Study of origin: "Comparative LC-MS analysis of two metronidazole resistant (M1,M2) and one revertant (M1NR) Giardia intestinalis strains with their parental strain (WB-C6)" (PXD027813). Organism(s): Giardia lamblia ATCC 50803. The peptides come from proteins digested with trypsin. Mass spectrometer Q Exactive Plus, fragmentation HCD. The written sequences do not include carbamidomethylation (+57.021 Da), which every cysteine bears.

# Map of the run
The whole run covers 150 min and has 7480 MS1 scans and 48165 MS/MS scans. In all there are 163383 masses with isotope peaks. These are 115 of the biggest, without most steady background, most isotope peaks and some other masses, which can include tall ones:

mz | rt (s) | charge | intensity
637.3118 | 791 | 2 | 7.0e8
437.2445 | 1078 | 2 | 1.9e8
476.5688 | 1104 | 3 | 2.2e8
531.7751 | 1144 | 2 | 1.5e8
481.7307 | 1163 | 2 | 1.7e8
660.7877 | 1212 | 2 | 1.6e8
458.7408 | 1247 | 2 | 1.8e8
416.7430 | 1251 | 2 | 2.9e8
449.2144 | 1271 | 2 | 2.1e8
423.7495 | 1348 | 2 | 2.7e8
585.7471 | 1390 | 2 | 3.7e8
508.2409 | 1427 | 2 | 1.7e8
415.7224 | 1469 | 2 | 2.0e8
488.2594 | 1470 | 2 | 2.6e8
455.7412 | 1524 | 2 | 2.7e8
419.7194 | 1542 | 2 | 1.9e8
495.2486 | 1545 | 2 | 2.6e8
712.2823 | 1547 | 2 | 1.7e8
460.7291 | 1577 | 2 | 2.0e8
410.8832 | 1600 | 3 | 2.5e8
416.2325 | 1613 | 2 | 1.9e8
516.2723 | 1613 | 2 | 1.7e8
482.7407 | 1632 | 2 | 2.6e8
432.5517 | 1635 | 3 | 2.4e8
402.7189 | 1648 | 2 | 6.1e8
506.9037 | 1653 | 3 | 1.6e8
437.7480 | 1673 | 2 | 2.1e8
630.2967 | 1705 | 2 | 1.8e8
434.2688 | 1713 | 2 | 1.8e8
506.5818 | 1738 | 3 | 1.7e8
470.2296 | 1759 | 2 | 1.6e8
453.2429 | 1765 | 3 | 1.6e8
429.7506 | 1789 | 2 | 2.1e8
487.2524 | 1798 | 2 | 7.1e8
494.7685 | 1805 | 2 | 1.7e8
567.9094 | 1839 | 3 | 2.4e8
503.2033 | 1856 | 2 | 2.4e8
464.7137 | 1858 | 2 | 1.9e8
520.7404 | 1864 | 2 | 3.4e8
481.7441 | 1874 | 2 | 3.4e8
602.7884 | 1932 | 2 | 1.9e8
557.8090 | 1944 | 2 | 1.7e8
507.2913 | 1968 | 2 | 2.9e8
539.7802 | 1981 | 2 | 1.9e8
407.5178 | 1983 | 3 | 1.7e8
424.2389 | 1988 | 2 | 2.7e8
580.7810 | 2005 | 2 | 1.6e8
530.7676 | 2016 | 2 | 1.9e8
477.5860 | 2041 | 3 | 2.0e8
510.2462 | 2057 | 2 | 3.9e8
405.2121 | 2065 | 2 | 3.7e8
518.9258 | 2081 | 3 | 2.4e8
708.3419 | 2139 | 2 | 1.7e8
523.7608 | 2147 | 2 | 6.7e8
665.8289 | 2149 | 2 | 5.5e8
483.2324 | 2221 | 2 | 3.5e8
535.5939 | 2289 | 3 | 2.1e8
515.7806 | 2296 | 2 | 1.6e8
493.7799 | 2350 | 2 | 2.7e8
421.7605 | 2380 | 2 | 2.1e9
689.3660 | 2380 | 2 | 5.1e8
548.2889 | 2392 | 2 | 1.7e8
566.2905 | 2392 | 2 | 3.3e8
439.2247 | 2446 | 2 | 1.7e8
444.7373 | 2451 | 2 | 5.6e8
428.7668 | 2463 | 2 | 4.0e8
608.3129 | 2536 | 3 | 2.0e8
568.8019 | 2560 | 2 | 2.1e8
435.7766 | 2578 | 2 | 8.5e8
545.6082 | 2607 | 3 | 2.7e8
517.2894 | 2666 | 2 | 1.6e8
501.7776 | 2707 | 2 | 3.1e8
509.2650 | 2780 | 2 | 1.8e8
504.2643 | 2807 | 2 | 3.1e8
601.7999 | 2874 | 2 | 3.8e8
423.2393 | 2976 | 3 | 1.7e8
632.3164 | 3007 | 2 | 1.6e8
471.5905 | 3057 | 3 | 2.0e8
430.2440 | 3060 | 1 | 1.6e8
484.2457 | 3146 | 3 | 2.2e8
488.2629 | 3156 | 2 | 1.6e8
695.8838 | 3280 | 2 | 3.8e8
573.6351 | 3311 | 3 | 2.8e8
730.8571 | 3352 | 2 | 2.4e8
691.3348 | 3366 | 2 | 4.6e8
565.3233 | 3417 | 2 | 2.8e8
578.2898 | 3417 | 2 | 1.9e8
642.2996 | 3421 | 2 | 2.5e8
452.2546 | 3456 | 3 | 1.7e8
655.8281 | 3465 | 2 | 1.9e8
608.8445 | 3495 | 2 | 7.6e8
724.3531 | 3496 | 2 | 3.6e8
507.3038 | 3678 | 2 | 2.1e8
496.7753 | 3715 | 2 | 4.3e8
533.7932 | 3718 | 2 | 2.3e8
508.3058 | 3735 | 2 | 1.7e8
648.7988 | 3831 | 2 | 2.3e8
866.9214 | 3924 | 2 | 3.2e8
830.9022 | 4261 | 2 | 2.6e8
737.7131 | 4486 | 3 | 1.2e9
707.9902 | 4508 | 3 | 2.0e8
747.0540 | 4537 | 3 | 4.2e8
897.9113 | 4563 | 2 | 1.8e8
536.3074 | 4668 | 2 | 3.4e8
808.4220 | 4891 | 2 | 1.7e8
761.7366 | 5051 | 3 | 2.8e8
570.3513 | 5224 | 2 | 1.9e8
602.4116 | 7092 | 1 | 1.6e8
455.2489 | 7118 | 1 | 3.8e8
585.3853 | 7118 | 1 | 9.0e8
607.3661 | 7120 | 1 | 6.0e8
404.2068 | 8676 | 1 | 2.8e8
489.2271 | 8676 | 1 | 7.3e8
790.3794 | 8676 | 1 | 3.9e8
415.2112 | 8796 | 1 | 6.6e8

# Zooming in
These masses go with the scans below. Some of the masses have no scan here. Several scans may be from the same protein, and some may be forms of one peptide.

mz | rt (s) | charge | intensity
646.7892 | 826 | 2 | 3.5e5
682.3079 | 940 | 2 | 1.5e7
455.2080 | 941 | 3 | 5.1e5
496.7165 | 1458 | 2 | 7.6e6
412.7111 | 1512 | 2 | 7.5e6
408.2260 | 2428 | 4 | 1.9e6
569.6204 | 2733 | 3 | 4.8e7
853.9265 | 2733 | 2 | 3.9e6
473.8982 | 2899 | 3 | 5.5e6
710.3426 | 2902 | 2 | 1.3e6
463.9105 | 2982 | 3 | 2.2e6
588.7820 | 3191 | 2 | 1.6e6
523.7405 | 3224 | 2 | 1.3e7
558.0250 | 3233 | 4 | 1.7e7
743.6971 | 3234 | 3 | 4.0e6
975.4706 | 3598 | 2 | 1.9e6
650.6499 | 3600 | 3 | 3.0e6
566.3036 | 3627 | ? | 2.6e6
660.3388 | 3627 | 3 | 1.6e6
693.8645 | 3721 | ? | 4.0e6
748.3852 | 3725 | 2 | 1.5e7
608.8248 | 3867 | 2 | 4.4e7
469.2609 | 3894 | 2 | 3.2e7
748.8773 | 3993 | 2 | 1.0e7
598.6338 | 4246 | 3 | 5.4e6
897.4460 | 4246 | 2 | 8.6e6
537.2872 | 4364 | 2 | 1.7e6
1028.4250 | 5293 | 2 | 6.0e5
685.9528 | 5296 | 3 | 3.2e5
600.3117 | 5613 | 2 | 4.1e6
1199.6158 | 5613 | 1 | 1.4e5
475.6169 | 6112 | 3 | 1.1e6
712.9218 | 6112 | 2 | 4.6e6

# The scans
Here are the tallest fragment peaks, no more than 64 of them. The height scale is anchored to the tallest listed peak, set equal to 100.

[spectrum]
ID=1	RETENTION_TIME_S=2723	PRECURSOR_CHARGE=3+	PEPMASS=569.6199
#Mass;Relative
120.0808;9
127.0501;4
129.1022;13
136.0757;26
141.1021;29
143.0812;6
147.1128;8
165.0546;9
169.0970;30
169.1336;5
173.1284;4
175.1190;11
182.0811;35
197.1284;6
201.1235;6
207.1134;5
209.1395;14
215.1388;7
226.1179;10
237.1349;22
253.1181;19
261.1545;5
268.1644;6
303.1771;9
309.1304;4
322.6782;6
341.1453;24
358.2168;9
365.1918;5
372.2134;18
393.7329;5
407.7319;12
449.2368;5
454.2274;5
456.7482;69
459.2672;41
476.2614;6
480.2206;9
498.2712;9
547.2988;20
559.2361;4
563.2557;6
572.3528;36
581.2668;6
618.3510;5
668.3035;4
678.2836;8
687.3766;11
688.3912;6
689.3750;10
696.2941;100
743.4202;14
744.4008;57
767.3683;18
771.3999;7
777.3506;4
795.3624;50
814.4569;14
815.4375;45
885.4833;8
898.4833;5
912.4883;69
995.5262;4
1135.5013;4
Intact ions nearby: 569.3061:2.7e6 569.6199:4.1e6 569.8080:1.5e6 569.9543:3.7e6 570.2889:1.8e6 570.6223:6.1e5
Proposed peptide: HVGADTDVPAGDIGVGAR (confident)
Protein: NADP-specific glutamate dehydrogenase (P28724)
Assignments: 141.1021 (internal-PA-CO), 169.0970 (internal-PA), 169.1336 (internal-VP-CO), 175.1190 (y1), 197.1284 (internal-VP), 209.1395 (a2), 226.1179 (internal-PAG), 237.1349 (b2), 268.1644 (internal-VPA), 303.1771 (y3), 341.1453 (internal-PAGD), 365.1918 (b4), 454.2274 (internal-PAGDI), 456.7482 (y10^2), 459.2672 (y5), 480.2206 (b5), 563.2557 (b6-H2O), 572.3528 (y6), 581.2668 (b6), 668.3035 (a7), 678.2836 (b7-H2O), 687.3766 (y7), 696.2941 (b7), 744.4008 (y8), 767.3683 (a8), 777.3506 (b8-H2O), 795.3624 (b8), 815.4375 (y9), 912.4883 (y10), 1135.5013 (b12)

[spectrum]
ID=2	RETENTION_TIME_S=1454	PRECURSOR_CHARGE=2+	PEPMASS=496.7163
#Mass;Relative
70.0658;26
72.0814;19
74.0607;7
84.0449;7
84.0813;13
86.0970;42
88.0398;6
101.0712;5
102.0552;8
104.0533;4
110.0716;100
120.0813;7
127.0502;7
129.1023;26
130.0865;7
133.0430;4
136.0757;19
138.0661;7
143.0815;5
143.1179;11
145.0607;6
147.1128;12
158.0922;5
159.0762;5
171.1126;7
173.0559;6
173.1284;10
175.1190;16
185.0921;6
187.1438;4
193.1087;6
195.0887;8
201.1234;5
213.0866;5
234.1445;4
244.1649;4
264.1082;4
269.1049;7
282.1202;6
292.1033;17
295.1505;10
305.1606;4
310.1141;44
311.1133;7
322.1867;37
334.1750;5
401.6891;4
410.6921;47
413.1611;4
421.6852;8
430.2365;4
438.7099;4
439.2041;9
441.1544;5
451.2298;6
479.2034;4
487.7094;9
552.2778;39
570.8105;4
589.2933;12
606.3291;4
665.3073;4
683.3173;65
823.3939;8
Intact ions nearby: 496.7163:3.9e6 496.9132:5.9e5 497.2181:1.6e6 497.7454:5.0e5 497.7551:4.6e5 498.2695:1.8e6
Proposed peptide: DGHMTEFR (confident)
Protein: NADP-specific glutamate dehydrogenase (P28724)
Assignments: 74.0607 (immonium T), 84.0449 (immonium E-H2O), 88.0398 (a1), 102.0552 (immonium E), 104.0533 (immonium M), 110.0716 (immonium H), 120.0813 (immonium F), 145.0607 (a2), 158.0922 (y1-NH3), 173.0559 (b2), 175.1190 (y1), 195.0887 (internal-GH), 269.1049 (internal-HM), 282.1202 (a3), 292.1033 (b3-H2O), 305.1606 (y2-NH3), 310.1141 (b3), 322.1867 (y2), 401.6891 (y6-H2O^2), 410.6921 (y6^2), 413.1611 (a4), 439.2041 (y7^2), 441.1544 (b4), 451.2298 (y3), 487.7094 (precursor-H2O^2), 552.2778 (y4), 665.3073 (y5-H2O), 683.3173 (y5)

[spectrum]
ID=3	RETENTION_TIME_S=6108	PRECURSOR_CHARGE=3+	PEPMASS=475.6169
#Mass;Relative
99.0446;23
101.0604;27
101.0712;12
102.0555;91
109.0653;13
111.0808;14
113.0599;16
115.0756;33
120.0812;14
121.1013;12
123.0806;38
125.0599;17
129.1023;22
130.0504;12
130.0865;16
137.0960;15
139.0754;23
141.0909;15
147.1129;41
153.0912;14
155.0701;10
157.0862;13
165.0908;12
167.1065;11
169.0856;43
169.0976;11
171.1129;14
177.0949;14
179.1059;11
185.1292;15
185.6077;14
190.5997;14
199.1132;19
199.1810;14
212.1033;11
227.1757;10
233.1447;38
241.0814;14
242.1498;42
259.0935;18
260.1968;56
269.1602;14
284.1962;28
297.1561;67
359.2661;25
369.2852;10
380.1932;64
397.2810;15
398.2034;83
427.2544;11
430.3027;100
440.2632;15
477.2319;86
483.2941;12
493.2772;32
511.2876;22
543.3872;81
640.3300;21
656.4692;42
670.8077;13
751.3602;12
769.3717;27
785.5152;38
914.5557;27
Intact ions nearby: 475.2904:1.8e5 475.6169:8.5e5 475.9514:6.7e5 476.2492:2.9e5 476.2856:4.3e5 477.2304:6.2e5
Proposed peptide: PAQTIEELIAVIK (confident)
Protein: NADP-specific glutamate dehydrogenase (P28724)
Assignments: 101.0712 (immonium Q), 102.0555 (immonium E), 129.1023 (y1-H2O), 130.0865 (y1-NH3), 147.1129 (y1), 169.0976 (b2), 171.1129 (internal-AV), 185.1292 (internal-IA), 199.1810 (internal-LI-CO), 227.1757 (internal-LI), 241.0814 (internal-EE-H2O), 259.0935 (internal-EE), 260.1968 (y2), 269.1602 (a3), 284.1962 (internal-IAV), 297.1561 (b3), 359.2661 (y3), 380.1932 (b4-H2O), 397.2810 (internal-LIAV), 398.2034 (b4), 427.2544 (internal-ELIA), 430.3027 (y4), 483.2941 (a5), 493.2772 (b5-H2O), 511.2876 (b5), 543.3872 (y5), 640.3300 (b6), 656.4692 (y6), 751.3602 (b7-H2O), 769.3717 (b7), 785.5152 (y7), 914.5557 (y8)

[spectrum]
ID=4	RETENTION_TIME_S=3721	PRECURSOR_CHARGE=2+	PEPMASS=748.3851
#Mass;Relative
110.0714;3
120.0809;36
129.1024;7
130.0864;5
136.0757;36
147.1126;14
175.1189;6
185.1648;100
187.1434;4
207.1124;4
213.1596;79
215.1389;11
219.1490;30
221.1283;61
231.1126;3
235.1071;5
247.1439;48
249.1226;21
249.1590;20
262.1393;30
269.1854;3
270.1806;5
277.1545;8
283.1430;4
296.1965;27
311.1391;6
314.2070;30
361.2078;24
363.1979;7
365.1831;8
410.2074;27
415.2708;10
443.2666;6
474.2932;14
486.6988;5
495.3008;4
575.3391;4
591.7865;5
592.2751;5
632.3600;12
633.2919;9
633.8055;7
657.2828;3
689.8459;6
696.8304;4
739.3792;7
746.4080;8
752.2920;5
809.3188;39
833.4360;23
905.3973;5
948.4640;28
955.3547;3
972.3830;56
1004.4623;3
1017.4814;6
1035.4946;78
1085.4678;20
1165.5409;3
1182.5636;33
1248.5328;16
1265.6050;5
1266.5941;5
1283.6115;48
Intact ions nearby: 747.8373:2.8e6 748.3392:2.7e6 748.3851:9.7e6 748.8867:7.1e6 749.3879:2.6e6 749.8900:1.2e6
Proposed peptide: VLTFSDSNGTIVDK (confident)
Protein: NADP-specific glutamate dehydrogenase (P28724)
Assignments: 120.0809 (immonium F), 129.1024 (y1-H2O), 130.0864 (y1-NH3), 147.1126 (y1), 185.1648 (a2), 187.1434 (internal-LT-CO), 207.1124 (internal-FS-CO), 213.1596 (b2), 215.1389 (internal-LT), 221.1283 (internal-TF-CO), 231.1126 (internal-TF-H2O), 235.1071 (internal-FS), 249.1226 (internal-TF), 262.1393 (y2), 296.1965 (b3-H2O), 314.2070 (b3), 361.2078 (y3), 443.2666 (b4-H2O), 474.2932 (y4), 575.3391 (y5), 591.7865 (y11^2), 632.3600 (y6), 689.8459 (y13-H2O^2), 739.3792 (precursor-H2O^2), 746.4080 (y7), 833.4360 (y8), 948.4640 (y9), 1004.4623 (b10-H2O), 1017.4814 (y10-H2O), 1035.4946 (y10), 1165.5409 (y11-NH3), 1182.5636 (y11), 1265.6050 (y12-H2O), 1266.5941 (y12-NH3), 1283.6115 (y12)

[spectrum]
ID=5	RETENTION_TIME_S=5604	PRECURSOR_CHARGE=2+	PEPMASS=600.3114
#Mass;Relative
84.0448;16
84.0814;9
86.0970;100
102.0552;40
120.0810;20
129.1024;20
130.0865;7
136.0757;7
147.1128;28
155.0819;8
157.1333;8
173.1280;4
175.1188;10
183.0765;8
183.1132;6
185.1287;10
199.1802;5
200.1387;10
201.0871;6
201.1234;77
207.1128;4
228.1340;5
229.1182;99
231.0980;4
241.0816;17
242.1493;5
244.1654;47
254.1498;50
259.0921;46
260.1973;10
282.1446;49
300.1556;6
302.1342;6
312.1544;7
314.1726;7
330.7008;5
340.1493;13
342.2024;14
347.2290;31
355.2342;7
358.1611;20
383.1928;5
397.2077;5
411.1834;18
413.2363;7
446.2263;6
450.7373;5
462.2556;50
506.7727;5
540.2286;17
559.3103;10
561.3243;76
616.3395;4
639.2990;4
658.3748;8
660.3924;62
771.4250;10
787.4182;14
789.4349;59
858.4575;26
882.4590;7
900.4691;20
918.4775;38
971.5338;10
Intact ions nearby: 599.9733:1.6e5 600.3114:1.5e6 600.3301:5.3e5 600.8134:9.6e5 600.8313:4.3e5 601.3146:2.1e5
Proposed peptide: [Gln->pyro-Glu]-QAVEEVVDSLK (confident)
Protein: NADP-specific glutamate dehydrogenase (P28724)
Assignments: 84.0448 (a1), 84.0814 (immonium K-NH3), 86.0970 (immonium L/I), 102.0552 (immonium E), 129.1024 (y1-H2O), 130.0865 (y1-NH3), 147.1128 (y1), 155.0819 (a2), 173.1280 (internal-SL-CO), 183.0765 (b2), 183.1132 (internal-SL-H2O), 201.1234 (internal-SL), 229.1182 (internal-VE), 231.0980 (internal-EE-CO), 241.0816 (internal-EE-H2O), 254.1498 (a3), 259.0921 (internal-EE), 260.1973 (y2), 282.1446 (b3), 300.1556 (internal-AVE), 302.1342 (internal-VDS), 314.1726 (internal-VVD), 330.7008 (y6^2), 340.1493 (internal-VEE-H2O), 347.2290 (y3), 358.1611 (internal-VEE), 383.1928 (a4), 411.1834 (b4), 450.7373 (y8-H2O^2), 462.2556 (y4), 540.2286 (b5), 561.3243 (y5), 639.2990 (b6), 660.3924 (y6), 771.4250 (y7-H2O), 789.4349 (y7), 900.4691 (y8-H2O), 918.4775 (y8)

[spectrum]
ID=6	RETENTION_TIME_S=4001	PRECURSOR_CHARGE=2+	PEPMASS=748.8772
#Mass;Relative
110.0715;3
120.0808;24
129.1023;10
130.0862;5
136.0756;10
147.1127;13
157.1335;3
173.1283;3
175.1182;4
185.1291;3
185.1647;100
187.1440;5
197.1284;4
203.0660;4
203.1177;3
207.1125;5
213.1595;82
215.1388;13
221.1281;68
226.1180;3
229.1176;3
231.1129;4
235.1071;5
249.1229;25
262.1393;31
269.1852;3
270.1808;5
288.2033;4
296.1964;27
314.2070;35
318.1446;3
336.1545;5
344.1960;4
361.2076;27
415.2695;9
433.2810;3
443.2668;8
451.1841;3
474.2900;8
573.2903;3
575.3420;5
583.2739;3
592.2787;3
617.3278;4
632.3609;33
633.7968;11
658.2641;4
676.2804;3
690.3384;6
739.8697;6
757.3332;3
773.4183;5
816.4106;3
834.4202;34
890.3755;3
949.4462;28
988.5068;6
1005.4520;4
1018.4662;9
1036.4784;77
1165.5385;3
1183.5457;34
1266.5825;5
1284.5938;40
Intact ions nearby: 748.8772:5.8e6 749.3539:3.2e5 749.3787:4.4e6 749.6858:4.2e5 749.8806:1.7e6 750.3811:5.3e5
Relative to scan 4, this peptide measures about 0.98 Da heavier. The peaks in common include that scan's b2, b3, y1, y2, y3, y4, y5 and y6. Shifted by that mass, divided by the ion's charge: scan 4's y8 to 834.4202, y9 to 949.4462, y10 to 1036.4784, y11 to 1183.5457, y11^2 to 592.2787.
Proposed peptide: VLTFSDSN[Deamidated]GTIVDK (confident)
Protein: NADP-specific glutamate dehydrogenase (P28724)
Assignments: 120.0808 (immonium F), 129.1023 (y1-H2O), 130.0862 (y1-NH3), 147.1127 (y1), 185.1647 (a2), 187.1440 (internal-LT-CO), 197.1284 (internal-LT-H2O), 203.0660 (internal-SD), 207.1125 (internal-FS-CO), 213.1595 (b2), 215.1388 (internal-LT), 221.1281 (internal-TF-CO), 231.1129 (internal-TF-H2O), 235.1071 (internal-FS), 249.1229 (internal-TF), 262.1393 (y2), 296.1964 (b3-H2O), 314.2070 (b3), 318.1446 (internal-TFS-H2O), 336.1545 (internal-TFS), 361.2076 (y3), 443.2668 (b4-H2O), 451.1841 (internal-TFSD), 474.2900 (y4), 575.3420 (y5), 583.2739 (y11-H2O^2), 592.2787 (y11^2), 632.3609 (y6), 633.7968 (y12-H2O^2), 690.3384 (y13-H2O^2), 739.8697 (precursor-H2O^2), 816.4106 (y8-H2O), 834.4202 (y8), 949.4462 (y9), 1005.4520 (b10-H2O), 1018.4662 (y10-H2O), 1036.4784 (y10), 1165.5385 (y11-H2O), 1183.5457 (y11), 1266.5825 (y12-H2O), 1284.5938 (y12)

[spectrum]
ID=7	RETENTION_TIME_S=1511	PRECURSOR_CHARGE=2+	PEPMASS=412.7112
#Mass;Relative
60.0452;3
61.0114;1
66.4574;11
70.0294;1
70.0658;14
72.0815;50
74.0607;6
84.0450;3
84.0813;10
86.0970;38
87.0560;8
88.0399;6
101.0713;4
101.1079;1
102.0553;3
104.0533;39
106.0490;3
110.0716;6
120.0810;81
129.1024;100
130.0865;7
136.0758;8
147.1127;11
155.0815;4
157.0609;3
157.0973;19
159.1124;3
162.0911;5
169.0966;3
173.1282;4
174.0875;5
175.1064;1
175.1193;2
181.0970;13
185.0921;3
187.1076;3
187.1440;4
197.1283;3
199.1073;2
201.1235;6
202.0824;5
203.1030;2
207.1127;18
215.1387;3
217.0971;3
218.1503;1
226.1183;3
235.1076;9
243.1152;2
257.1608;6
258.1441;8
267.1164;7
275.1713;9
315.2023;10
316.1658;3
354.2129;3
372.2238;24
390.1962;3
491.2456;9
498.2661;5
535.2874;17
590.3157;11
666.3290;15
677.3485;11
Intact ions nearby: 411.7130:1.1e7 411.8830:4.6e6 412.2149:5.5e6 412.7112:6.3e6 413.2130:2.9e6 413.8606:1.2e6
Proposed peptide: GVMYGPAK as its M+2 isotope (fairly confident)
Protein: NADP-specific glutamate dehydrogenase (P28724)
Assignments: 70.0658 (immonium P), 72.0815 (immonium V), 84.0813 (immonium K-NH3), 101.1079 (immonium K), 104.0533 (immonium M), 129.1024 (a2), 130.0865 (y1-NH3), 136.0758 (immonium Y), 147.1127 (y1), 155.0815 (internal-GP), 157.0973 (b2), 169.0966 (internal-PA), 201.1235 (y2-NH3), 218.1503 (y2), 226.1183 (internal-GPA), 315.2023 (y3), 354.2129 (y4-H2O), 372.2238 (y4), 535.2874 (y5), 666.3290 (y6)
Probably mixed in: FSVTDQK, charge 2, m/z 412.71; its peaks: 235.1076 (b2), 275.1713 (y2), 390.1962 (y3), 491.2456 (y4), 590.3157 (y5), 677.3485 (y6)

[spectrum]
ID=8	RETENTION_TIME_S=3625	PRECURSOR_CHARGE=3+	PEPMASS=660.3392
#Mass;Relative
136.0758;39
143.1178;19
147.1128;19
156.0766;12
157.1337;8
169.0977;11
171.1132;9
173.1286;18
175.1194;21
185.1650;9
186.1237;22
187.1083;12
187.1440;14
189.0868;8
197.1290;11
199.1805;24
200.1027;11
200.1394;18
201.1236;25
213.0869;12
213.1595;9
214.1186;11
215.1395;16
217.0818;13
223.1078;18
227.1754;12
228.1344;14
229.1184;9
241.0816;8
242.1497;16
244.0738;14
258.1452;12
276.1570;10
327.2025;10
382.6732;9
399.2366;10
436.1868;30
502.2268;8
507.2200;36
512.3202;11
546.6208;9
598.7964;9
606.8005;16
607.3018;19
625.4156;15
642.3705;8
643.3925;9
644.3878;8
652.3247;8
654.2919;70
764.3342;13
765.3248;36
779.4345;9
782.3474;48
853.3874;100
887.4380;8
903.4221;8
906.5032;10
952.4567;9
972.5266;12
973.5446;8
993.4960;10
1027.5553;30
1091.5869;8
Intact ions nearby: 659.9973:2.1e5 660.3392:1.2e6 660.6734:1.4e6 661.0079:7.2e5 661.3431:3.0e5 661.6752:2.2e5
Proposed peptide: GKNVLLSGSGNVAQFACEK (confident)
Protein: NADP-specific glutamate dehydrogenase (P28724)
Assignments: 143.1178 (internal-VA-CO), 147.1128 (y1), 169.0977 (b2-NH3), 171.1132 (internal-VA), 173.1286 (internal-LS-CO), 185.1650 (internal-VL-CO), 186.1237 (b2), 199.1805 (internal-LL-CO), 200.1027 (internal-AQ), 201.1236 (internal-LS), 213.1595 (internal-VL), 214.1186 (internal-NV), 227.1754 (internal-LL), 258.1452 (y2-H2O), 276.1570 (y2), 327.2025 (internal-NVL), 382.6732 (y6-H2O^2), 399.2366 (b4), 436.1868 (y3), 507.2200 (y4), 512.3202 (b5), 654.2919 (y5), 764.3342 (y6-H2O), 765.3248 (y6-NH3), 782.3474 (y6), 853.3874 (y7), 952.4567 (y8), 1027.5553 (b11)

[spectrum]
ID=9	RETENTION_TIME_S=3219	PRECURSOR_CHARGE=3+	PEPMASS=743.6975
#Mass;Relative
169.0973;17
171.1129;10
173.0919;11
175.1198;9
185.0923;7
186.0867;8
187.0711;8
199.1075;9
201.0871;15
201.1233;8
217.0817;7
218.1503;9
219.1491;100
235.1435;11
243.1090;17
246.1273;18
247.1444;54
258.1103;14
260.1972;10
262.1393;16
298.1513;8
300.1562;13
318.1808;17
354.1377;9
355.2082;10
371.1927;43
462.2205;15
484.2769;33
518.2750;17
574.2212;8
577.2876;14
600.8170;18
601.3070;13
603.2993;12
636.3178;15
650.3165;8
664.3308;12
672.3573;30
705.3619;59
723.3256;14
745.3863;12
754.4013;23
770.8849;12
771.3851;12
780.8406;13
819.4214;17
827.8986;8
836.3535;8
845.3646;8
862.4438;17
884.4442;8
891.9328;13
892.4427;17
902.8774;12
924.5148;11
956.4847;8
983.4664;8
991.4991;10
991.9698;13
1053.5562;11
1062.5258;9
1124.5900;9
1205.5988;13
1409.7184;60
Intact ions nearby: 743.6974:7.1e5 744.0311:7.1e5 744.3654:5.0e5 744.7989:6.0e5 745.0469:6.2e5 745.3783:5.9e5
Proposed peptide: FVAEGANMPSTAEAVHVYHAK (confident)
Protein: NADP-specific glutamate dehydrogenase (P28724)
Assignments: 171.1129 (internal-VA), 173.0919 (internal-TA), 185.0923 (internal-PS), 186.0867 (internal-AN), 187.0711 (internal-EG), 201.0871 (internal-AE), 201.1233 (y2-NH3), 218.1503 (y2), 219.1491 (a2), 243.1090 (internal-GAN), 247.1444 (b2), 258.1103 (internal-AEG), 300.1562 (internal-VAE), 318.1808 (b3), 355.2082 (y3), 371.1927 (internal-AEAV), 518.2750 (y4), 705.3619 (y13^2), 754.4013 (y6), 770.8849 (y14^2), 771.3851 (y14^2 isotope), 827.8986 (y15^2), 891.9328 (y17^2), 924.5148 (y8), 983.4664 (y19-NH3^2), 991.9698 (y19^2), 1053.5562 (y9), 1124.5900 (y10), 1409.7184 (y13)

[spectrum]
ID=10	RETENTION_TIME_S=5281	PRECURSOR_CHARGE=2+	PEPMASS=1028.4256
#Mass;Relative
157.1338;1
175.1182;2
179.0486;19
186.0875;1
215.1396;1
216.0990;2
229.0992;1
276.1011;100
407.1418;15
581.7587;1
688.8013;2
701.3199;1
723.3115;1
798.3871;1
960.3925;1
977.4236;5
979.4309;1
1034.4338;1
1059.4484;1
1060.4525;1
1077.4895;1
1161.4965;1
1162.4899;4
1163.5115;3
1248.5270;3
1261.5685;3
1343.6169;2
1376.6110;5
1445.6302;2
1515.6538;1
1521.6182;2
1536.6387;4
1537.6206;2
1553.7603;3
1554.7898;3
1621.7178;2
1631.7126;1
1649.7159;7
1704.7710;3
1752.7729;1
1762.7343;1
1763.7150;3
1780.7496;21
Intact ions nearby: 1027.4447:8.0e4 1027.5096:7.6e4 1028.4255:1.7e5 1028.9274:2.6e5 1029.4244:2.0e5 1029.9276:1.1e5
Proposed peptide: KPWECFEGQVDCIMPC (confident)
Protein: a variant or close relative of NADP-specific glutamate dehydrogenase (P28724)
Assignments: 179.0486 (y1), 186.0875 (internal-GQ), 229.0992 (internal-MP), 276.1011 (y2), 407.1418 (y3), 581.7587 (b9^2), 688.8013 (b11^2), 701.3199 (b5), 960.3925 (b7-NH3), 977.4236 (b7), 1034.4338 (b8), 1162.4899 (b9), 1261.5685 (b10), 1376.6110 (b11), 1536.6387 (b12), 1621.7178 (a13), 1631.7126 (b13-H2O), 1649.7159 (b13), 1762.7343 (b14-H2O), 1763.7150 (b14-NH3), 1780.7496 (b14)

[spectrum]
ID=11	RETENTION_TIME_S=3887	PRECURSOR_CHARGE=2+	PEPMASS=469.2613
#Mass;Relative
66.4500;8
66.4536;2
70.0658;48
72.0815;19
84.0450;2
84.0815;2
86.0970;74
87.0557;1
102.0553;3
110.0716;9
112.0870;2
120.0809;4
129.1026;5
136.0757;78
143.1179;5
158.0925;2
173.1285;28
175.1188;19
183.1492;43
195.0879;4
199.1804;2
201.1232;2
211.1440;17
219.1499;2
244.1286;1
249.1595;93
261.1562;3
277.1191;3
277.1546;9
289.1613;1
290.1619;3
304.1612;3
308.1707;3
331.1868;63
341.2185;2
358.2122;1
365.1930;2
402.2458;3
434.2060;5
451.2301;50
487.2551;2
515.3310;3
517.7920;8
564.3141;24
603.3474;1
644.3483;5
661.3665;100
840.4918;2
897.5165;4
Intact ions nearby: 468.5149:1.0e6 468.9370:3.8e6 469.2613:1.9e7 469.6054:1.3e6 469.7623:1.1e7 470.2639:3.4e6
Proposed peptide: YIPIFER (tentative) or YIPLFER (tentative)
Leucine and isoleucine cannot be told apart here.
Protein: NADP-specific glutamate dehydrogenase (P28724)
Assignments under the best match: 70.0658 (immonium P), 84.0450 (immonium E-H2O), 86.0970 (immonium L/I), 102.0553 (immonium E), 112.0870 (immonium R-NH3), 120.0809 (immonium F), 136.0757 (immonium Y), 158.0925 (y1-NH3), 175.1188 (y1), 183.1492 (internal-IP-CO), 211.1440 (internal-IP), 249.1595 (a2), 277.1191 (internal-FE), 277.1546 (b2), 304.1612 (y2), 331.1868 (y5^2), 358.2122 (internal-PIF), 434.2060 (y3-NH3), 451.2301 (y3), 487.2551 (internal-PIFE), 564.3141 (y4), 661.3665 (y5)

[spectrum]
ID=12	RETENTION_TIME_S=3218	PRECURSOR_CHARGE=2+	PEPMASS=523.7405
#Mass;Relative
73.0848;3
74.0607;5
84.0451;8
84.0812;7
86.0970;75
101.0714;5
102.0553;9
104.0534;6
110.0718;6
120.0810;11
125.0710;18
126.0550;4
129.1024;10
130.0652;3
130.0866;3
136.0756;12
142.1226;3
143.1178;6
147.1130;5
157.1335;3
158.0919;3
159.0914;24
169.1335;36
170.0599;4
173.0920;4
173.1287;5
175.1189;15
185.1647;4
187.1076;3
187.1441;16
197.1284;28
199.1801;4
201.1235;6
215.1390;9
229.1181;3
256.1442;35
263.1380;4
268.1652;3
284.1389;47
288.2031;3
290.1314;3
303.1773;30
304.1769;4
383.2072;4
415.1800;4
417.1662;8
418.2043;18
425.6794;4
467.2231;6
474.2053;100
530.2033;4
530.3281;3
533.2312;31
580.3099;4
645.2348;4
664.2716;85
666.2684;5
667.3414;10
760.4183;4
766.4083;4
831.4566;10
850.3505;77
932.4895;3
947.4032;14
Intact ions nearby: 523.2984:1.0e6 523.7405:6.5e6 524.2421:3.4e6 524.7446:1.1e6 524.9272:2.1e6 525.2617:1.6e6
Proposed peptide: VPWMDDAGR (confident)
Protein: NADP-specific glutamate dehydrogenase (P28724)
Assignments: 104.0534 (immonium M), 158.0919 (y1-NH3), 159.0914 (immonium W), 169.1335 (a2), 175.1189 (y1), 197.1284 (b2), 256.1442 (internal-PW-CO), 284.1389 (internal-PW), 303.1773 (y3), 383.2072 (b3), 415.1800 (internal-PWM), 417.1662 (y7-NH3^2), 418.2043 (y4), 425.6794 (y7^2), 474.2053 (y8^2), 530.2033 (internal-PWMD), 533.2312 (y5), 645.2348 (internal-PWMDD), 664.2716 (y6), 850.3505 (y7), 947.4032 (y8)

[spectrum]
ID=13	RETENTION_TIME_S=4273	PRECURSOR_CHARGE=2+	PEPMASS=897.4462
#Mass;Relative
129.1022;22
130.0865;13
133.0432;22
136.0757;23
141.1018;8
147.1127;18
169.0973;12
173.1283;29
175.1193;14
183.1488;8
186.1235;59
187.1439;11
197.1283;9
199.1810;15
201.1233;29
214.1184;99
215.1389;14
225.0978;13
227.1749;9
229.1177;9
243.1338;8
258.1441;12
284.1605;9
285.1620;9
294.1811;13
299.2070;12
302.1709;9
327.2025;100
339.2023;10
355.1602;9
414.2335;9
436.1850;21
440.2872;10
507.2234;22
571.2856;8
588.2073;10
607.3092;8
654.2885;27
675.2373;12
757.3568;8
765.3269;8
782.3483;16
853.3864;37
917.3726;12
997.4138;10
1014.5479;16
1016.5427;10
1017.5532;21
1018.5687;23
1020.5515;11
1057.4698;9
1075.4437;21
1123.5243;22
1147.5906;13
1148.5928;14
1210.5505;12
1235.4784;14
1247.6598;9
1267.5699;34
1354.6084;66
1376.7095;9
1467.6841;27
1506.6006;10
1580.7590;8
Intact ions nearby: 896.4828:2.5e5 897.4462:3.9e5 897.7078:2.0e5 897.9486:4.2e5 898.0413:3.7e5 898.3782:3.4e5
Against scan 8, this peptide measures about 185.12 Da lighter. Recurring here: scan 8's y1, y3, y4, y5, y6 and y7. Moved by the same mass: that scan's b4 to 214.1184 (b2 here), b5 to 327.2025 (b3 here).
Proposed peptide: NVLLSGSGNVAQFACEK (confident)
Protein: NADP-specific glutamate dehydrogenase (P28724)
Assignments: 129.1022 (y1-H2O), 130.0865 (y1-NH3), 133.0432 (immonium C(cam)), 147.1127 (y1), 173.1283 (internal-LS-CO), 186.1235 (a2), 199.1810 (internal-LL-CO), 201.1233 (internal-LS), 214.1184 (b2), 227.1749 (internal-LL), 258.1441 (y2-H2O), 299.2070 (a3), 327.2025 (b3), 436.1850 (y3), 440.2872 (b4), 507.2234 (y4), 654.2885 (y5), 765.3269 (y6-NH3), 782.3483 (y6), 853.3864 (y7), 1123.5243 (y10), 1210.5505 (y11), 1267.5699 (y12), 1354.6084 (y13), 1467.6841 (y14), 1580.7590 (y15)

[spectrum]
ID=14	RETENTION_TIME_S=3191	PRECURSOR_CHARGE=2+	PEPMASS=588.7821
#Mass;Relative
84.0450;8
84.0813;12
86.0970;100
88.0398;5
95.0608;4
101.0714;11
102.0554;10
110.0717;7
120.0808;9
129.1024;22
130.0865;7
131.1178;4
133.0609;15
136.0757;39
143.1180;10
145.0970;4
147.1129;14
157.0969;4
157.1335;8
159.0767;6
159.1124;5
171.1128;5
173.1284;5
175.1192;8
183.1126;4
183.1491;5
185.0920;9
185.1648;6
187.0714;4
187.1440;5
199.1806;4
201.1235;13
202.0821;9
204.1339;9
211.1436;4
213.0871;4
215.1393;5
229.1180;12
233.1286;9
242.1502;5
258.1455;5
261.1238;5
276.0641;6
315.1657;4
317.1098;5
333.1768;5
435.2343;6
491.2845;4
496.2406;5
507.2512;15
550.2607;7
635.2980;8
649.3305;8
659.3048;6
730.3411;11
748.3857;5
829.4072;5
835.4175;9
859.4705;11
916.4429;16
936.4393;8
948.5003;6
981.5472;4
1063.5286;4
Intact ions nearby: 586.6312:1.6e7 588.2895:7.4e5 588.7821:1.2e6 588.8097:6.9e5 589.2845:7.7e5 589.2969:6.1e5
Proposed peptide: YPSVAYYEGK (fairly confident)
Protein: NADP-specific glutamate dehydrogenase (P28724)
Assignments: 84.0450 (immonium E-H2O), 84.0813 (immonium K-NH3), 102.0554 (immonium E), 129.1024 (y1-H2O), 130.0865 (y1-NH3), 136.0757 (immonium Y), 147.1129 (y1), 204.1339 (y2), 233.1286 (a2), 258.1455 (internal-SVA), 261.1238 (b2), 315.1657 (y3-H2O), 333.1768 (y3), 496.2406 (y4), 507.2512 (y9^2), 659.3048 (y5), 730.3411 (y6), 829.4072 (y7), 916.4429 (y8)
Probably mixed in: SNDPLVDYPR, charge 2, m/z 588.29; its peaks: 175.1192 (y1), 202.0821 (b2), 317.1098 (b3), 435.2343 (y3), 550.2607 (y4), 649.3305 (y5), 859.4705 (y7)

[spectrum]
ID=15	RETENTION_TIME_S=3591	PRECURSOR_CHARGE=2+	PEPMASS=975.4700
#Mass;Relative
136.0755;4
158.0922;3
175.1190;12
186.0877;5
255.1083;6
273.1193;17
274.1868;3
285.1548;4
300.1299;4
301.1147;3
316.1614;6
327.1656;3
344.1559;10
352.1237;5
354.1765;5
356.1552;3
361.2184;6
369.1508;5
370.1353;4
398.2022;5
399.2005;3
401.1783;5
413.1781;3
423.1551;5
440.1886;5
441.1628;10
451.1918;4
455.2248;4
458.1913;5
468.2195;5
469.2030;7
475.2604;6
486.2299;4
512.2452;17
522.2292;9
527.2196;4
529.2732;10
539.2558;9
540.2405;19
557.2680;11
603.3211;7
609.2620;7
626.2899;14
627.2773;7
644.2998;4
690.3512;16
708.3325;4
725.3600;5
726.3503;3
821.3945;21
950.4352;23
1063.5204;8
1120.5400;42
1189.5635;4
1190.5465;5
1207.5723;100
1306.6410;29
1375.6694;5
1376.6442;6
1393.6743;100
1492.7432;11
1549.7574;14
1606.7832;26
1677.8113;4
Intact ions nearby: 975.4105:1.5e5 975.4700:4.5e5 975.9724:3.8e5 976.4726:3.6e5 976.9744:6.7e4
Proposed peptide: ASNAGGVSVSGLEMSQNSVR (confident)
Protein: NADP-specific glutamate dehydrogenase (P28724)
Assignments: 158.0922 (y1-NH3), 175.1190 (y1), 186.0877 (internal-NA), 255.1083 (b3-H2O), 273.1193 (b3), 274.1868 (y2), 285.1548 (internal-AGGV), 300.1299 (internal-NAGG), 316.1614 (a4), 344.1559 (b4), 361.2184 (y3), 401.1783 (b5), 440.1886 (b6-H2O), 475.2604 (y4), 529.2732 (a7), 539.2558 (b7-H2O), 540.2405 (b7-NH3), 557.2680 (b7), 603.3211 (y5), 626.2899 (b8-H2O), 627.2773 (b8-NH3), 644.2998 (b8), 690.3512 (y6), 725.3600 (b9-H2O), 821.3945 (y7), 950.4352 (y8), 1063.5204 (y9), 1120.5400 (y10), 1189.5635 (y11-H2O), 1190.5465 (y11-NH3), 1207.5723 (y11), 1306.6410 (y12), 1375.6694 (y13-H2O), 1376.6442 (y13-NH3), 1393.6743 (y13), 1492.7432 (y14), 1549.7574 (y15), 1606.7832 (y16), 1677.8113 (y17)

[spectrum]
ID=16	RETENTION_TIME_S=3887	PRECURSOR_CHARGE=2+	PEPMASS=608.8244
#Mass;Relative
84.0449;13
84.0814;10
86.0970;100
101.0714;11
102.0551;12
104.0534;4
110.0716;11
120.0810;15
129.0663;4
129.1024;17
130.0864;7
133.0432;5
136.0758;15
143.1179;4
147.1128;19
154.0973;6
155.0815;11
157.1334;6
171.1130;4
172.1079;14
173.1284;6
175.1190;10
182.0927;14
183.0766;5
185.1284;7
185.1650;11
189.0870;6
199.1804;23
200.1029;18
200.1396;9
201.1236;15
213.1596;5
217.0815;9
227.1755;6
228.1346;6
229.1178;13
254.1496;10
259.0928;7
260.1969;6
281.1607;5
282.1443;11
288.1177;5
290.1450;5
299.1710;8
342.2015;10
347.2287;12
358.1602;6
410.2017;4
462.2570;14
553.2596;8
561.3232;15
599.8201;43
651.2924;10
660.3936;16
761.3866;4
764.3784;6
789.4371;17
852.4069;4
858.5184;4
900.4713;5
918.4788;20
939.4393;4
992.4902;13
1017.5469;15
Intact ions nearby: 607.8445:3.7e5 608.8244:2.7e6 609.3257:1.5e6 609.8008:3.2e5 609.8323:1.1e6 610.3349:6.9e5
Relative to scan 5, the neutral mass is about 17.03 Da heavier. The peaks in common include that scan's y1, y2, y3, y4, y5, y6, y7 and y8. Moved by the same mass: that scan's b2 to 200.1029, b3 to 299.1710.
Proposed peptide: QAVEEVVDSLK (confident)
Protein: NADP-specific glutamate dehydrogenase (P28724)
Assignments: 84.0449 (immonium E-H2O), 84.0814 (immonium K-NH3), 86.0970 (immonium L/I), 101.0714 (a1), 102.0551 (immonium E), 129.1024 (y1-H2O), 130.0864 (y1-NH3), 143.1179 (internal-AV-CO), 147.1128 (y1), 171.1130 (internal-AV), 172.1079 (a2), 173.1284 (internal-SL-CO), 182.0927 (b2-H2O), 183.0766 (b2-NH3), 200.1029 (b2), 201.1236 (internal-SL), 229.1178 (internal-VE), 259.0928 (internal-EE), 260.1969 (y2), 282.1443 (b3-NH3), 299.1710 (b3), 347.2287 (y3), 358.1602 (internal-VEE), 410.2017 (b4-H2O), 462.2570 (y4), 561.3232 (y5), 599.8201 (precursor-H2O^2), 660.3936 (y6), 789.4371 (y7), 852.4069 (b8-H2O), 900.4713 (y8-H2O), 918.4788 (y8), 939.4393 (b9-H2O), 1017.5469 (y9)

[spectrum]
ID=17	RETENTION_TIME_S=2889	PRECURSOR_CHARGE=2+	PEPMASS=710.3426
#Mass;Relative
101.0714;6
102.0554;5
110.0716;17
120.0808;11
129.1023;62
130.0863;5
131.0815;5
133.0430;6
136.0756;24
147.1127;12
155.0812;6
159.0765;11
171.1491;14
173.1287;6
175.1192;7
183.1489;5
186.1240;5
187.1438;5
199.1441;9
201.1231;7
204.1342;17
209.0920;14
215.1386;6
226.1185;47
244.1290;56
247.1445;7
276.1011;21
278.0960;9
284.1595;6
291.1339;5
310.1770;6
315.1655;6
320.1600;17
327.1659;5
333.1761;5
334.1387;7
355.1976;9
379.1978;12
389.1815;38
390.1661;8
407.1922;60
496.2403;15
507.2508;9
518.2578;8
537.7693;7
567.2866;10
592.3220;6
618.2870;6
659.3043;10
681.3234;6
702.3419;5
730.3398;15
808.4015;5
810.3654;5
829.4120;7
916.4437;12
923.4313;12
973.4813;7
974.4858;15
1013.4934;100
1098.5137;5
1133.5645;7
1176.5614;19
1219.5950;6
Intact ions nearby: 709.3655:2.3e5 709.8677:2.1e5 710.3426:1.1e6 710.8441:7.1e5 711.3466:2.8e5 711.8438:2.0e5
Relative to scan 14, this peptide measures about 243.12 Da heavier. Shared peaks include that scan's y2, y3, y4, y5, y6, y7, y8 and y9^2.
Proposed peptide: DKYPSVAYYEGK (fairly confident)
Protein: NADP-specific glutamate dehydrogenase (P28724)
Assignments: 102.0554 (immonium E), 129.1023 (y1-H2O), 130.0863 (y1-NH3), 136.0756 (immonium Y), 147.1127 (y1), 186.1240 (y2-H2O), 204.1342 (y2), 226.1185 (b2-H2O), 244.1290 (b2), 284.1595 (internal-PSV), 315.1655 (y3-H2O), 333.1761 (y3), 355.1976 (internal-PSVA), 379.1978 (a3), 389.1815 (b3-H2O), 390.1661 (b3-NH3), 407.1922 (b3), 496.2403 (y4), 507.2508 (y9^2), 518.2578 (internal-PSVAY), 659.3043 (y5), 681.3234 (internal-PSVAYY), 730.3398 (y6), 829.4120 (y7), 916.4437 (y8), 1013.4934 (y9), 1176.5614 (y10)

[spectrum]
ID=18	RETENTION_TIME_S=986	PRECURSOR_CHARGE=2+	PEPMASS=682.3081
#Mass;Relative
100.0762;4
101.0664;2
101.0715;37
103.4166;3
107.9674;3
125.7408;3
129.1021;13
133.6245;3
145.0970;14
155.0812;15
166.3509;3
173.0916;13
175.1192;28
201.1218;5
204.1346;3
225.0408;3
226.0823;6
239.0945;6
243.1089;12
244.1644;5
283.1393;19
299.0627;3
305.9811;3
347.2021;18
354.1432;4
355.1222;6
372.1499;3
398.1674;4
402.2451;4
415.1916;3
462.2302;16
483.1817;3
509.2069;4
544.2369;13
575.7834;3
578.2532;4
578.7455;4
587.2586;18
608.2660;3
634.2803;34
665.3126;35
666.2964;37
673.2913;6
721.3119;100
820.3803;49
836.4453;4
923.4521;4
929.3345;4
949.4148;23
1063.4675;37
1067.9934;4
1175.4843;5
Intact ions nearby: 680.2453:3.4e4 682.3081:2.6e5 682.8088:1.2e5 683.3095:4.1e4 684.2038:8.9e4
Proposed peptide: ATQNEVSGDDATR (confident)
Protein: NADP-specific glutamate dehydrogenase (P28724)
Assignments: 101.0715 (immonium Q), 145.0970 (a2), 155.0812 (b2-H2O), 173.0916 (b2), 175.1192 (y1), 243.1089 (internal-QN), 283.1393 (b3-H2O), 347.2021 (y3), 354.1432 (internal-QNE-H2O), 372.1499 (internal-QNE), 398.1674 (b4-NH3), 415.1916 (b4), 462.2302 (y4), 544.2369 (b5), 587.2586 (y11-H2O^2), 634.2803 (y6), 721.3119 (y7), 820.3803 (y8), 949.4148 (y9), 1063.4675 (y10)

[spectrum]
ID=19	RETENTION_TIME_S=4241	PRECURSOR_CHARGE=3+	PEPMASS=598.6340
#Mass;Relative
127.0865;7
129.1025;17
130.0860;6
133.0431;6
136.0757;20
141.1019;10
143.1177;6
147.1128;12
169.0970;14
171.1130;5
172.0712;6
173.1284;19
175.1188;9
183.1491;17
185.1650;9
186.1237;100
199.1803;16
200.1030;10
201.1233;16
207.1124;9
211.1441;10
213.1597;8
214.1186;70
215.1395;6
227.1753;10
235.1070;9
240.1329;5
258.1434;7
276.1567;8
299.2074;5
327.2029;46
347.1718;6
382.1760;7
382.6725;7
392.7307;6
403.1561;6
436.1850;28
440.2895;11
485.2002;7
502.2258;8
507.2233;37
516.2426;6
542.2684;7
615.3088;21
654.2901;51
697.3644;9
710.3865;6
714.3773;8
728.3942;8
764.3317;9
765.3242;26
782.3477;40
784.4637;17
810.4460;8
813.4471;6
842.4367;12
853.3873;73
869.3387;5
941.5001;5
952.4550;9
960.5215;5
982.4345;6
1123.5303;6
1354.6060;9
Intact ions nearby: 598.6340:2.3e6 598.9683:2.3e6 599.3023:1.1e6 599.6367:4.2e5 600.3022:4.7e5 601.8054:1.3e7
Same neutral mass as scan 13, at another charge. Shared peaks include scan 13's y1, y3, y4, y5, y6, y7, y10 and y13.
Proposed peptide: NVLLSGSGNVAQFACEK (confident)
Protein: NADP-specific glutamate dehydrogenase (P28724)
Assignments: 129.1025 (y1-H2O), 130.0860 (y1-NH3), 133.0431 (immonium C(cam)), 143.1177 (internal-VA-CO), 147.1128 (y1), 171.1130 (internal-VA), 172.0712 (internal-GN), 173.1284 (internal-LS-CO), 185.1650 (internal-VL-CO), 186.1237 (a2), 199.1803 (internal-LL-CO), 200.1030 (internal-AQ), 201.1233 (internal-LS), 213.1597 (internal-VL), 214.1186 (b2), 227.1753 (internal-LL), 258.1434 (y2-H2O), 276.1567 (y2), 299.2074 (a3), 327.2029 (b3), 347.1718 (internal-AQF), 382.6725 (y6-H2O^2), 436.1850 (y3), 440.2895 (b4), 507.2233 (y4), 654.2901 (y5), 710.3865 (b8-H2O), 728.3942 (b8), 765.3242 (y6-NH3), 782.3477 (y6), 842.4367 (b9), 853.3873 (y7), 941.5001 (b10), 952.4550 (y8), 1123.5303 (y10), 1354.6060 (y13)
Probably mixed in: AYFVVPEVDR, charge 2, m/z 597.81; its peaks: 175.1188 (y1), 235.1070 (b2), 382.1760 (b3), 615.3088 (y5), 714.3773 (y6), 813.4471 (y7), 960.5215 (y8)

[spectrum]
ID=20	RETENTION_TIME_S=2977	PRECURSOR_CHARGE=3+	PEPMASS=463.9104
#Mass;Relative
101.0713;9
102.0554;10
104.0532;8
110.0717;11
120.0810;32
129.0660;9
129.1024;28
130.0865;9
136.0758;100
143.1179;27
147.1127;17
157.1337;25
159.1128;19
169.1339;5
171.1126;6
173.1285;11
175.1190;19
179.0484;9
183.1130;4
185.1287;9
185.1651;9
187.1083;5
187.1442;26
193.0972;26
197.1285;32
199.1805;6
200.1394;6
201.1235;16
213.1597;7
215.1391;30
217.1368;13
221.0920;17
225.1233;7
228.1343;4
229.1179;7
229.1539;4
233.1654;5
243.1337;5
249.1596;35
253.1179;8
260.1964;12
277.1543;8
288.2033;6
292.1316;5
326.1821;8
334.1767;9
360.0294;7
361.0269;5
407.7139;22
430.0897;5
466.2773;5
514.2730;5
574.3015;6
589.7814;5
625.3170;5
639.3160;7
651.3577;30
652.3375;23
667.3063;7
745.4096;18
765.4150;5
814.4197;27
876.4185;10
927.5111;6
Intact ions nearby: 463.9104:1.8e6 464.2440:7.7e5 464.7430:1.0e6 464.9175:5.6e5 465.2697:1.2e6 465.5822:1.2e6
Proposed peptide: EIGYLYGQYKR (confident)
Protein: NADP-specific glutamate dehydrogenase (P28724)
Assignments: 101.0713 (immonium Q), 102.0554 (a1), 136.0758 (immonium Y), 175.1190 (y1), 215.1391 (a2), 225.1233 (b2-H2O), 243.1337 (b2), 326.1821 (y5^2), 334.1767 (internal-IGY), 407.7139 (y6^2), 466.2773 (y3), 574.3015 (y9^2), 651.3577 (y5), 814.4197 (y6), 927.5111 (y7)

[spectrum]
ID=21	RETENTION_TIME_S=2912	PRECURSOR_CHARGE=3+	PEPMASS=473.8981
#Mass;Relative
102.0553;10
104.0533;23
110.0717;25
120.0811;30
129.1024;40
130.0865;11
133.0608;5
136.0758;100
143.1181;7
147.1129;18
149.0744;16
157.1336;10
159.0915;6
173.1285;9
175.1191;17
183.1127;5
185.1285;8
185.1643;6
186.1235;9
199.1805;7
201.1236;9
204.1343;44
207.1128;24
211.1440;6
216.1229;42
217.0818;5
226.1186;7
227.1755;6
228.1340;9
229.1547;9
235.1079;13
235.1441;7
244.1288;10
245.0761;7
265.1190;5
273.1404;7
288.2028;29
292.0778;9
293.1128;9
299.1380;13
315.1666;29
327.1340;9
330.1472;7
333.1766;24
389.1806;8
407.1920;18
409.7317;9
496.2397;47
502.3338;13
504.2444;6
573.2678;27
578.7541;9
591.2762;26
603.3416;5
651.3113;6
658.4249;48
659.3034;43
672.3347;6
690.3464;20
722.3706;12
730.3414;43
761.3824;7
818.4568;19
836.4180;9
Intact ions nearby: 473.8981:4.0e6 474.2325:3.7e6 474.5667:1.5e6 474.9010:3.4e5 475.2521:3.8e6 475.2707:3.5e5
Same neutral mass as scan 17, at another charge and at about the same time. The peaks in common include scan 17's b2, b3, y1, y2, y3, y4, y5 and y6.
Proposed peptide: DKYPSVAYYEGK (confident)
Protein: NADP-specific glutamate dehydrogenase (P28724)
Assignments: 102.0553 (immonium E), 129.1024 (y1-H2O), 130.0865 (y1-NH3), 136.0758 (immonium Y), 147.1129 (y1), 186.1235 (y2-H2O), 204.1343 (y2), 207.1128 (internal-AY-CO), 226.1186 (b2-H2O), 235.1079 (internal-AY), 244.1288 (b2), 265.1190 (internal-YE-CO), 293.1128 (internal-YE), 299.1380 (internal-YY-CO), 315.1666 (y3-H2O), 327.1340 (internal-YY), 333.1766 (y3), 389.1806 (b3-H2O), 407.1920 (b3), 496.2397 (y4), 504.2444 (b4), 573.2678 (b5-H2O), 591.2762 (b5), 659.3034 (y5), 672.3347 (b6-H2O), 690.3464 (b6), 730.3414 (y6), 761.3824 (b7)

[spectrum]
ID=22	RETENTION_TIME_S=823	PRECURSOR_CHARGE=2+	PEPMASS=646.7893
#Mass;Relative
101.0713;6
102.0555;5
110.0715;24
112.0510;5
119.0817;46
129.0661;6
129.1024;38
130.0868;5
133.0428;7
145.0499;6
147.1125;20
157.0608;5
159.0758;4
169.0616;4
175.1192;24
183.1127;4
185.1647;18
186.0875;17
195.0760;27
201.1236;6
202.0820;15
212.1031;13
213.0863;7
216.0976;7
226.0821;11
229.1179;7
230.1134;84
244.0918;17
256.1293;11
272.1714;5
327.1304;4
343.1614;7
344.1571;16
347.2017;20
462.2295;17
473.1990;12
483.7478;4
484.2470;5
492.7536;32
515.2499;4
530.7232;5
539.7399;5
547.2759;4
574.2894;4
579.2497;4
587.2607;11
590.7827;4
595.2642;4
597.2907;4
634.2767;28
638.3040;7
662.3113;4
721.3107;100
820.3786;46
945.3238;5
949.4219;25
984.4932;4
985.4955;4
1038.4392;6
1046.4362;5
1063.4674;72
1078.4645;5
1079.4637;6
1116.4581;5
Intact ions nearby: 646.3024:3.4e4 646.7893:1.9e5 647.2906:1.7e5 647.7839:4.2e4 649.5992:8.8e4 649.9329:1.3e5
Relative to scan 18, the neutral mass is about 71.04 Da lighter. Recurring here: scan 18's y1, y3, y4, y6, y7, y8, y9 and y10. Moved by the same mass: scan 18's b4 to 344.1571 (b3 here), b5 to 473.1990 (b4 here).
Proposed peptide: TQNEVSGDDATR (confident)
Protein: NADP-specific glutamate dehydrogenase (P28724)
Assignments: 101.0713 (immonium Q), 102.0555 (immonium E), 175.1192 (y1), 201.1236 (internal-EV-CO), 212.1031 (b2-H2O), 213.0863 (b2-NH3), 216.0976 (internal-NE-CO), 226.0821 (internal-NE-H2O), 229.1179 (internal-EV), 230.1134 (b2), 244.0918 (internal-NE), 327.1304 (b3-NH3), 343.1614 (internal-NEV), 344.1571 (b3), 347.2017 (y3), 462.2295 (y4), 473.1990 (b4), 587.2607 (y11-H2O^2), 634.2767 (y6), 721.3107 (y7), 820.3786 (y8), 949.4219 (y9), 1046.4362 (y10-NH3), 1063.4674 (y10)

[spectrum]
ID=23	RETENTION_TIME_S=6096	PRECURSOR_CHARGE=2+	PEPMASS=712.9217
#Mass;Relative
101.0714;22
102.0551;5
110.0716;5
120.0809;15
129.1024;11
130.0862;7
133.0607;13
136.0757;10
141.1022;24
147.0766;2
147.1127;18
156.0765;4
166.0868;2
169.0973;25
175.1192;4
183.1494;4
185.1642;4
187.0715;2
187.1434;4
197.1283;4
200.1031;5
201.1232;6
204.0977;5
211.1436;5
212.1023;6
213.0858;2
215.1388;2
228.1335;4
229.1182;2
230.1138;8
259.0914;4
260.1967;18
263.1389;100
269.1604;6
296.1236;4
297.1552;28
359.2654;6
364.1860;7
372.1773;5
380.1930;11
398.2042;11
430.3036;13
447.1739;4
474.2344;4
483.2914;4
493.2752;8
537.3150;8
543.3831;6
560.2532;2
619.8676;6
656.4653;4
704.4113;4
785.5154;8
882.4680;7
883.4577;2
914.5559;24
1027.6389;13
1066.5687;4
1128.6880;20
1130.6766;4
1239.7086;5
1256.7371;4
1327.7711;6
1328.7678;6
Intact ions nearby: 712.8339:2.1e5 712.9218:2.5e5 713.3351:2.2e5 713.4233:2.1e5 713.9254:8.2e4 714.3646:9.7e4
The same neutral mass as scan 3, at another charge and at about the same time. The peaks in common include that scan's y1, y2, y3, y4, y5, y6, y7 and y8.
Proposed peptide: PAQTIEELIAVIK (confident)
Protein: NADP-specific glutamate dehydrogenase (P28724)
Assignments: 101.0714 (immonium Q), 102.0551 (immonium E), 129.1024 (y1-H2O), 130.0862 (y1-NH3), 141.1022 (a2), 147.1127 (y1), 169.0973 (b2), 187.1434 (internal-TI-CO), 197.1283 (internal-TI-H2O), 200.1031 (internal-AQ), 212.1023 (internal-QT-H2O), 215.1388 (internal-TI), 230.1138 (internal-QT), 259.0914 (internal-EE), 260.1967 (y2), 269.1604 (a3), 297.1552 (b3), 359.2654 (y3), 372.1773 (internal-IEE), 380.1930 (b4-H2O), 398.2042 (b4), 430.3036 (y4), 493.2752 (b5-H2O), 543.3831 (y5), 619.8676 (y11-H2O^2), 656.4653 (y6), 704.4113 (precursor-NH3^2), 785.5154 (y7), 882.4680 (b8), 914.5559 (y8), 1027.6389 (y9), 1066.5687 (b10), 1128.6880 (y10), 1239.7086 (y11-NH3), 1256.7371 (y11), 1327.7711 (y12), 1328.7678 (y12 isotope)

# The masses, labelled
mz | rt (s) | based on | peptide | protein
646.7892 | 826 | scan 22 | TQNEVSGDDATR | NADP-specific glutamate dehydrogenase (P28724)
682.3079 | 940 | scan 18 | ATQNEVSGDDATR | NADP-specific glutamate dehydrogenase (P28724)
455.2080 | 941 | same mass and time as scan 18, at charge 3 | ATQNEVSGDDATR | NADP-specific glutamate dehydrogenase (P28724)
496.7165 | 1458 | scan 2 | DGHMTEFR | NADP-specific glutamate dehydrogenase (P28724)
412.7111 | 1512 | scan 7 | GVMYGPAK as its M+2 isotope | NADP-specific glutamate dehydrogenase (P28724)
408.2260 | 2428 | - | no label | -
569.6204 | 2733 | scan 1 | HVGADTDVPAGDIGVGAR | NADP-specific glutamate dehydrogenase (P28724)
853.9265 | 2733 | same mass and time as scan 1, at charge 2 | HVGADTDVPAGDIGVGAR | NADP-specific glutamate dehydrogenase (P28724)
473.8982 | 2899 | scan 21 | DKYPSVAYYEGK | NADP-specific glutamate dehydrogenase (P28724)
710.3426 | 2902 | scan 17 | DKYPSVAYYEGK | NADP-specific glutamate dehydrogenase (P28724)
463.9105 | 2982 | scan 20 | EIGYLYGQYKR | NADP-specific glutamate dehydrogenase (P28724)
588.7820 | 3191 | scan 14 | YPSVAYYEGK | NADP-specific glutamate dehydrogenase (P28724)
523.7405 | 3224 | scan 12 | VPWMDDAGR | NADP-specific glutamate dehydrogenase (P28724)
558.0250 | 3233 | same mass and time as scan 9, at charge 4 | FVAEGANMPSTAEAVHVYHAK | NADP-specific glutamate dehydrogenase (P28724)
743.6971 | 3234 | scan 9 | FVAEGANMPSTAEAVHVYHAK | NADP-specific glutamate dehydrogenase (P28724)
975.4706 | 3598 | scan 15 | ASNAGGVSVSGLEMSQNSVR | NADP-specific glutamate dehydrogenase (P28724)
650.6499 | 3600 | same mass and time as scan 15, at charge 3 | ASNAGGVSVSGLEMSQNSVR | NADP-specific glutamate dehydrogenase (P28724)
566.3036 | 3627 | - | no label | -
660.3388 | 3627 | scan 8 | GKNVLLSGSGNVAQFACEK | NADP-specific glutamate dehydrogenase (P28724)
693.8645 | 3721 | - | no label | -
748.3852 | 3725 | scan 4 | VLTFSDSNGTIVDK | NADP-specific glutamate dehydrogenase (P28724)
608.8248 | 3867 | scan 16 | QAVEEVVDSLK | NADP-specific glutamate dehydrogenase (P28724)
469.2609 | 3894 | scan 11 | YIPIFER (I or L uncertain) | NADP-specific glutamate dehydrogenase (P28724)
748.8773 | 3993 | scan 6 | VLTFSDSN[Deamidated]GTIVDK | NADP-specific glutamate dehydrogenase (P28724)
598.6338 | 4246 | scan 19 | NVLLSGSGNVAQFACEK | NADP-specific glutamate dehydrogenase (P28724)
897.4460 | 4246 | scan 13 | NVLLSGSGNVAQFACEK | NADP-specific glutamate dehydrogenase (P28724)
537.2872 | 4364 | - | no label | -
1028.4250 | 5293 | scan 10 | KPWECFEGQVDCIMPC | a variant or close relative of NADP-specific glutamate dehydrogenase (P28724)
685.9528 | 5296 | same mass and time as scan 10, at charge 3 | KPWECFEGQVDCIMPC | a variant or close relative of NADP-specific glutamate dehydrogenase (P28724)
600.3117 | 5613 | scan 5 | [Gln->pyro-Glu]-QAVEEVVDSLK | NADP-specific glutamate dehydrogenase (P28724)
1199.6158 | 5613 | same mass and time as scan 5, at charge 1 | [Gln->pyro-Glu]-QAVEEVVDSLK | NADP-specific glutamate dehydrogenase (P28724)
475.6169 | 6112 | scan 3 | PAQTIEELIAVIK | NADP-specific glutamate dehydrogenase (P28724)
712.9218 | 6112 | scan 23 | PAQTIEELIAVIK | NADP-specific glutamate dehydrogenase (P28724)

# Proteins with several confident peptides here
- Scans 1, 2, 3, 4, 5, 6, 7, 8, 9, 10, 11, 12, 13, 14, 15, 16, 17, 18, 19, 20, 21, 22 and 23: 18 peptides of NADP-specific glutamate dehydrogenase (P28724) or of its close relatives.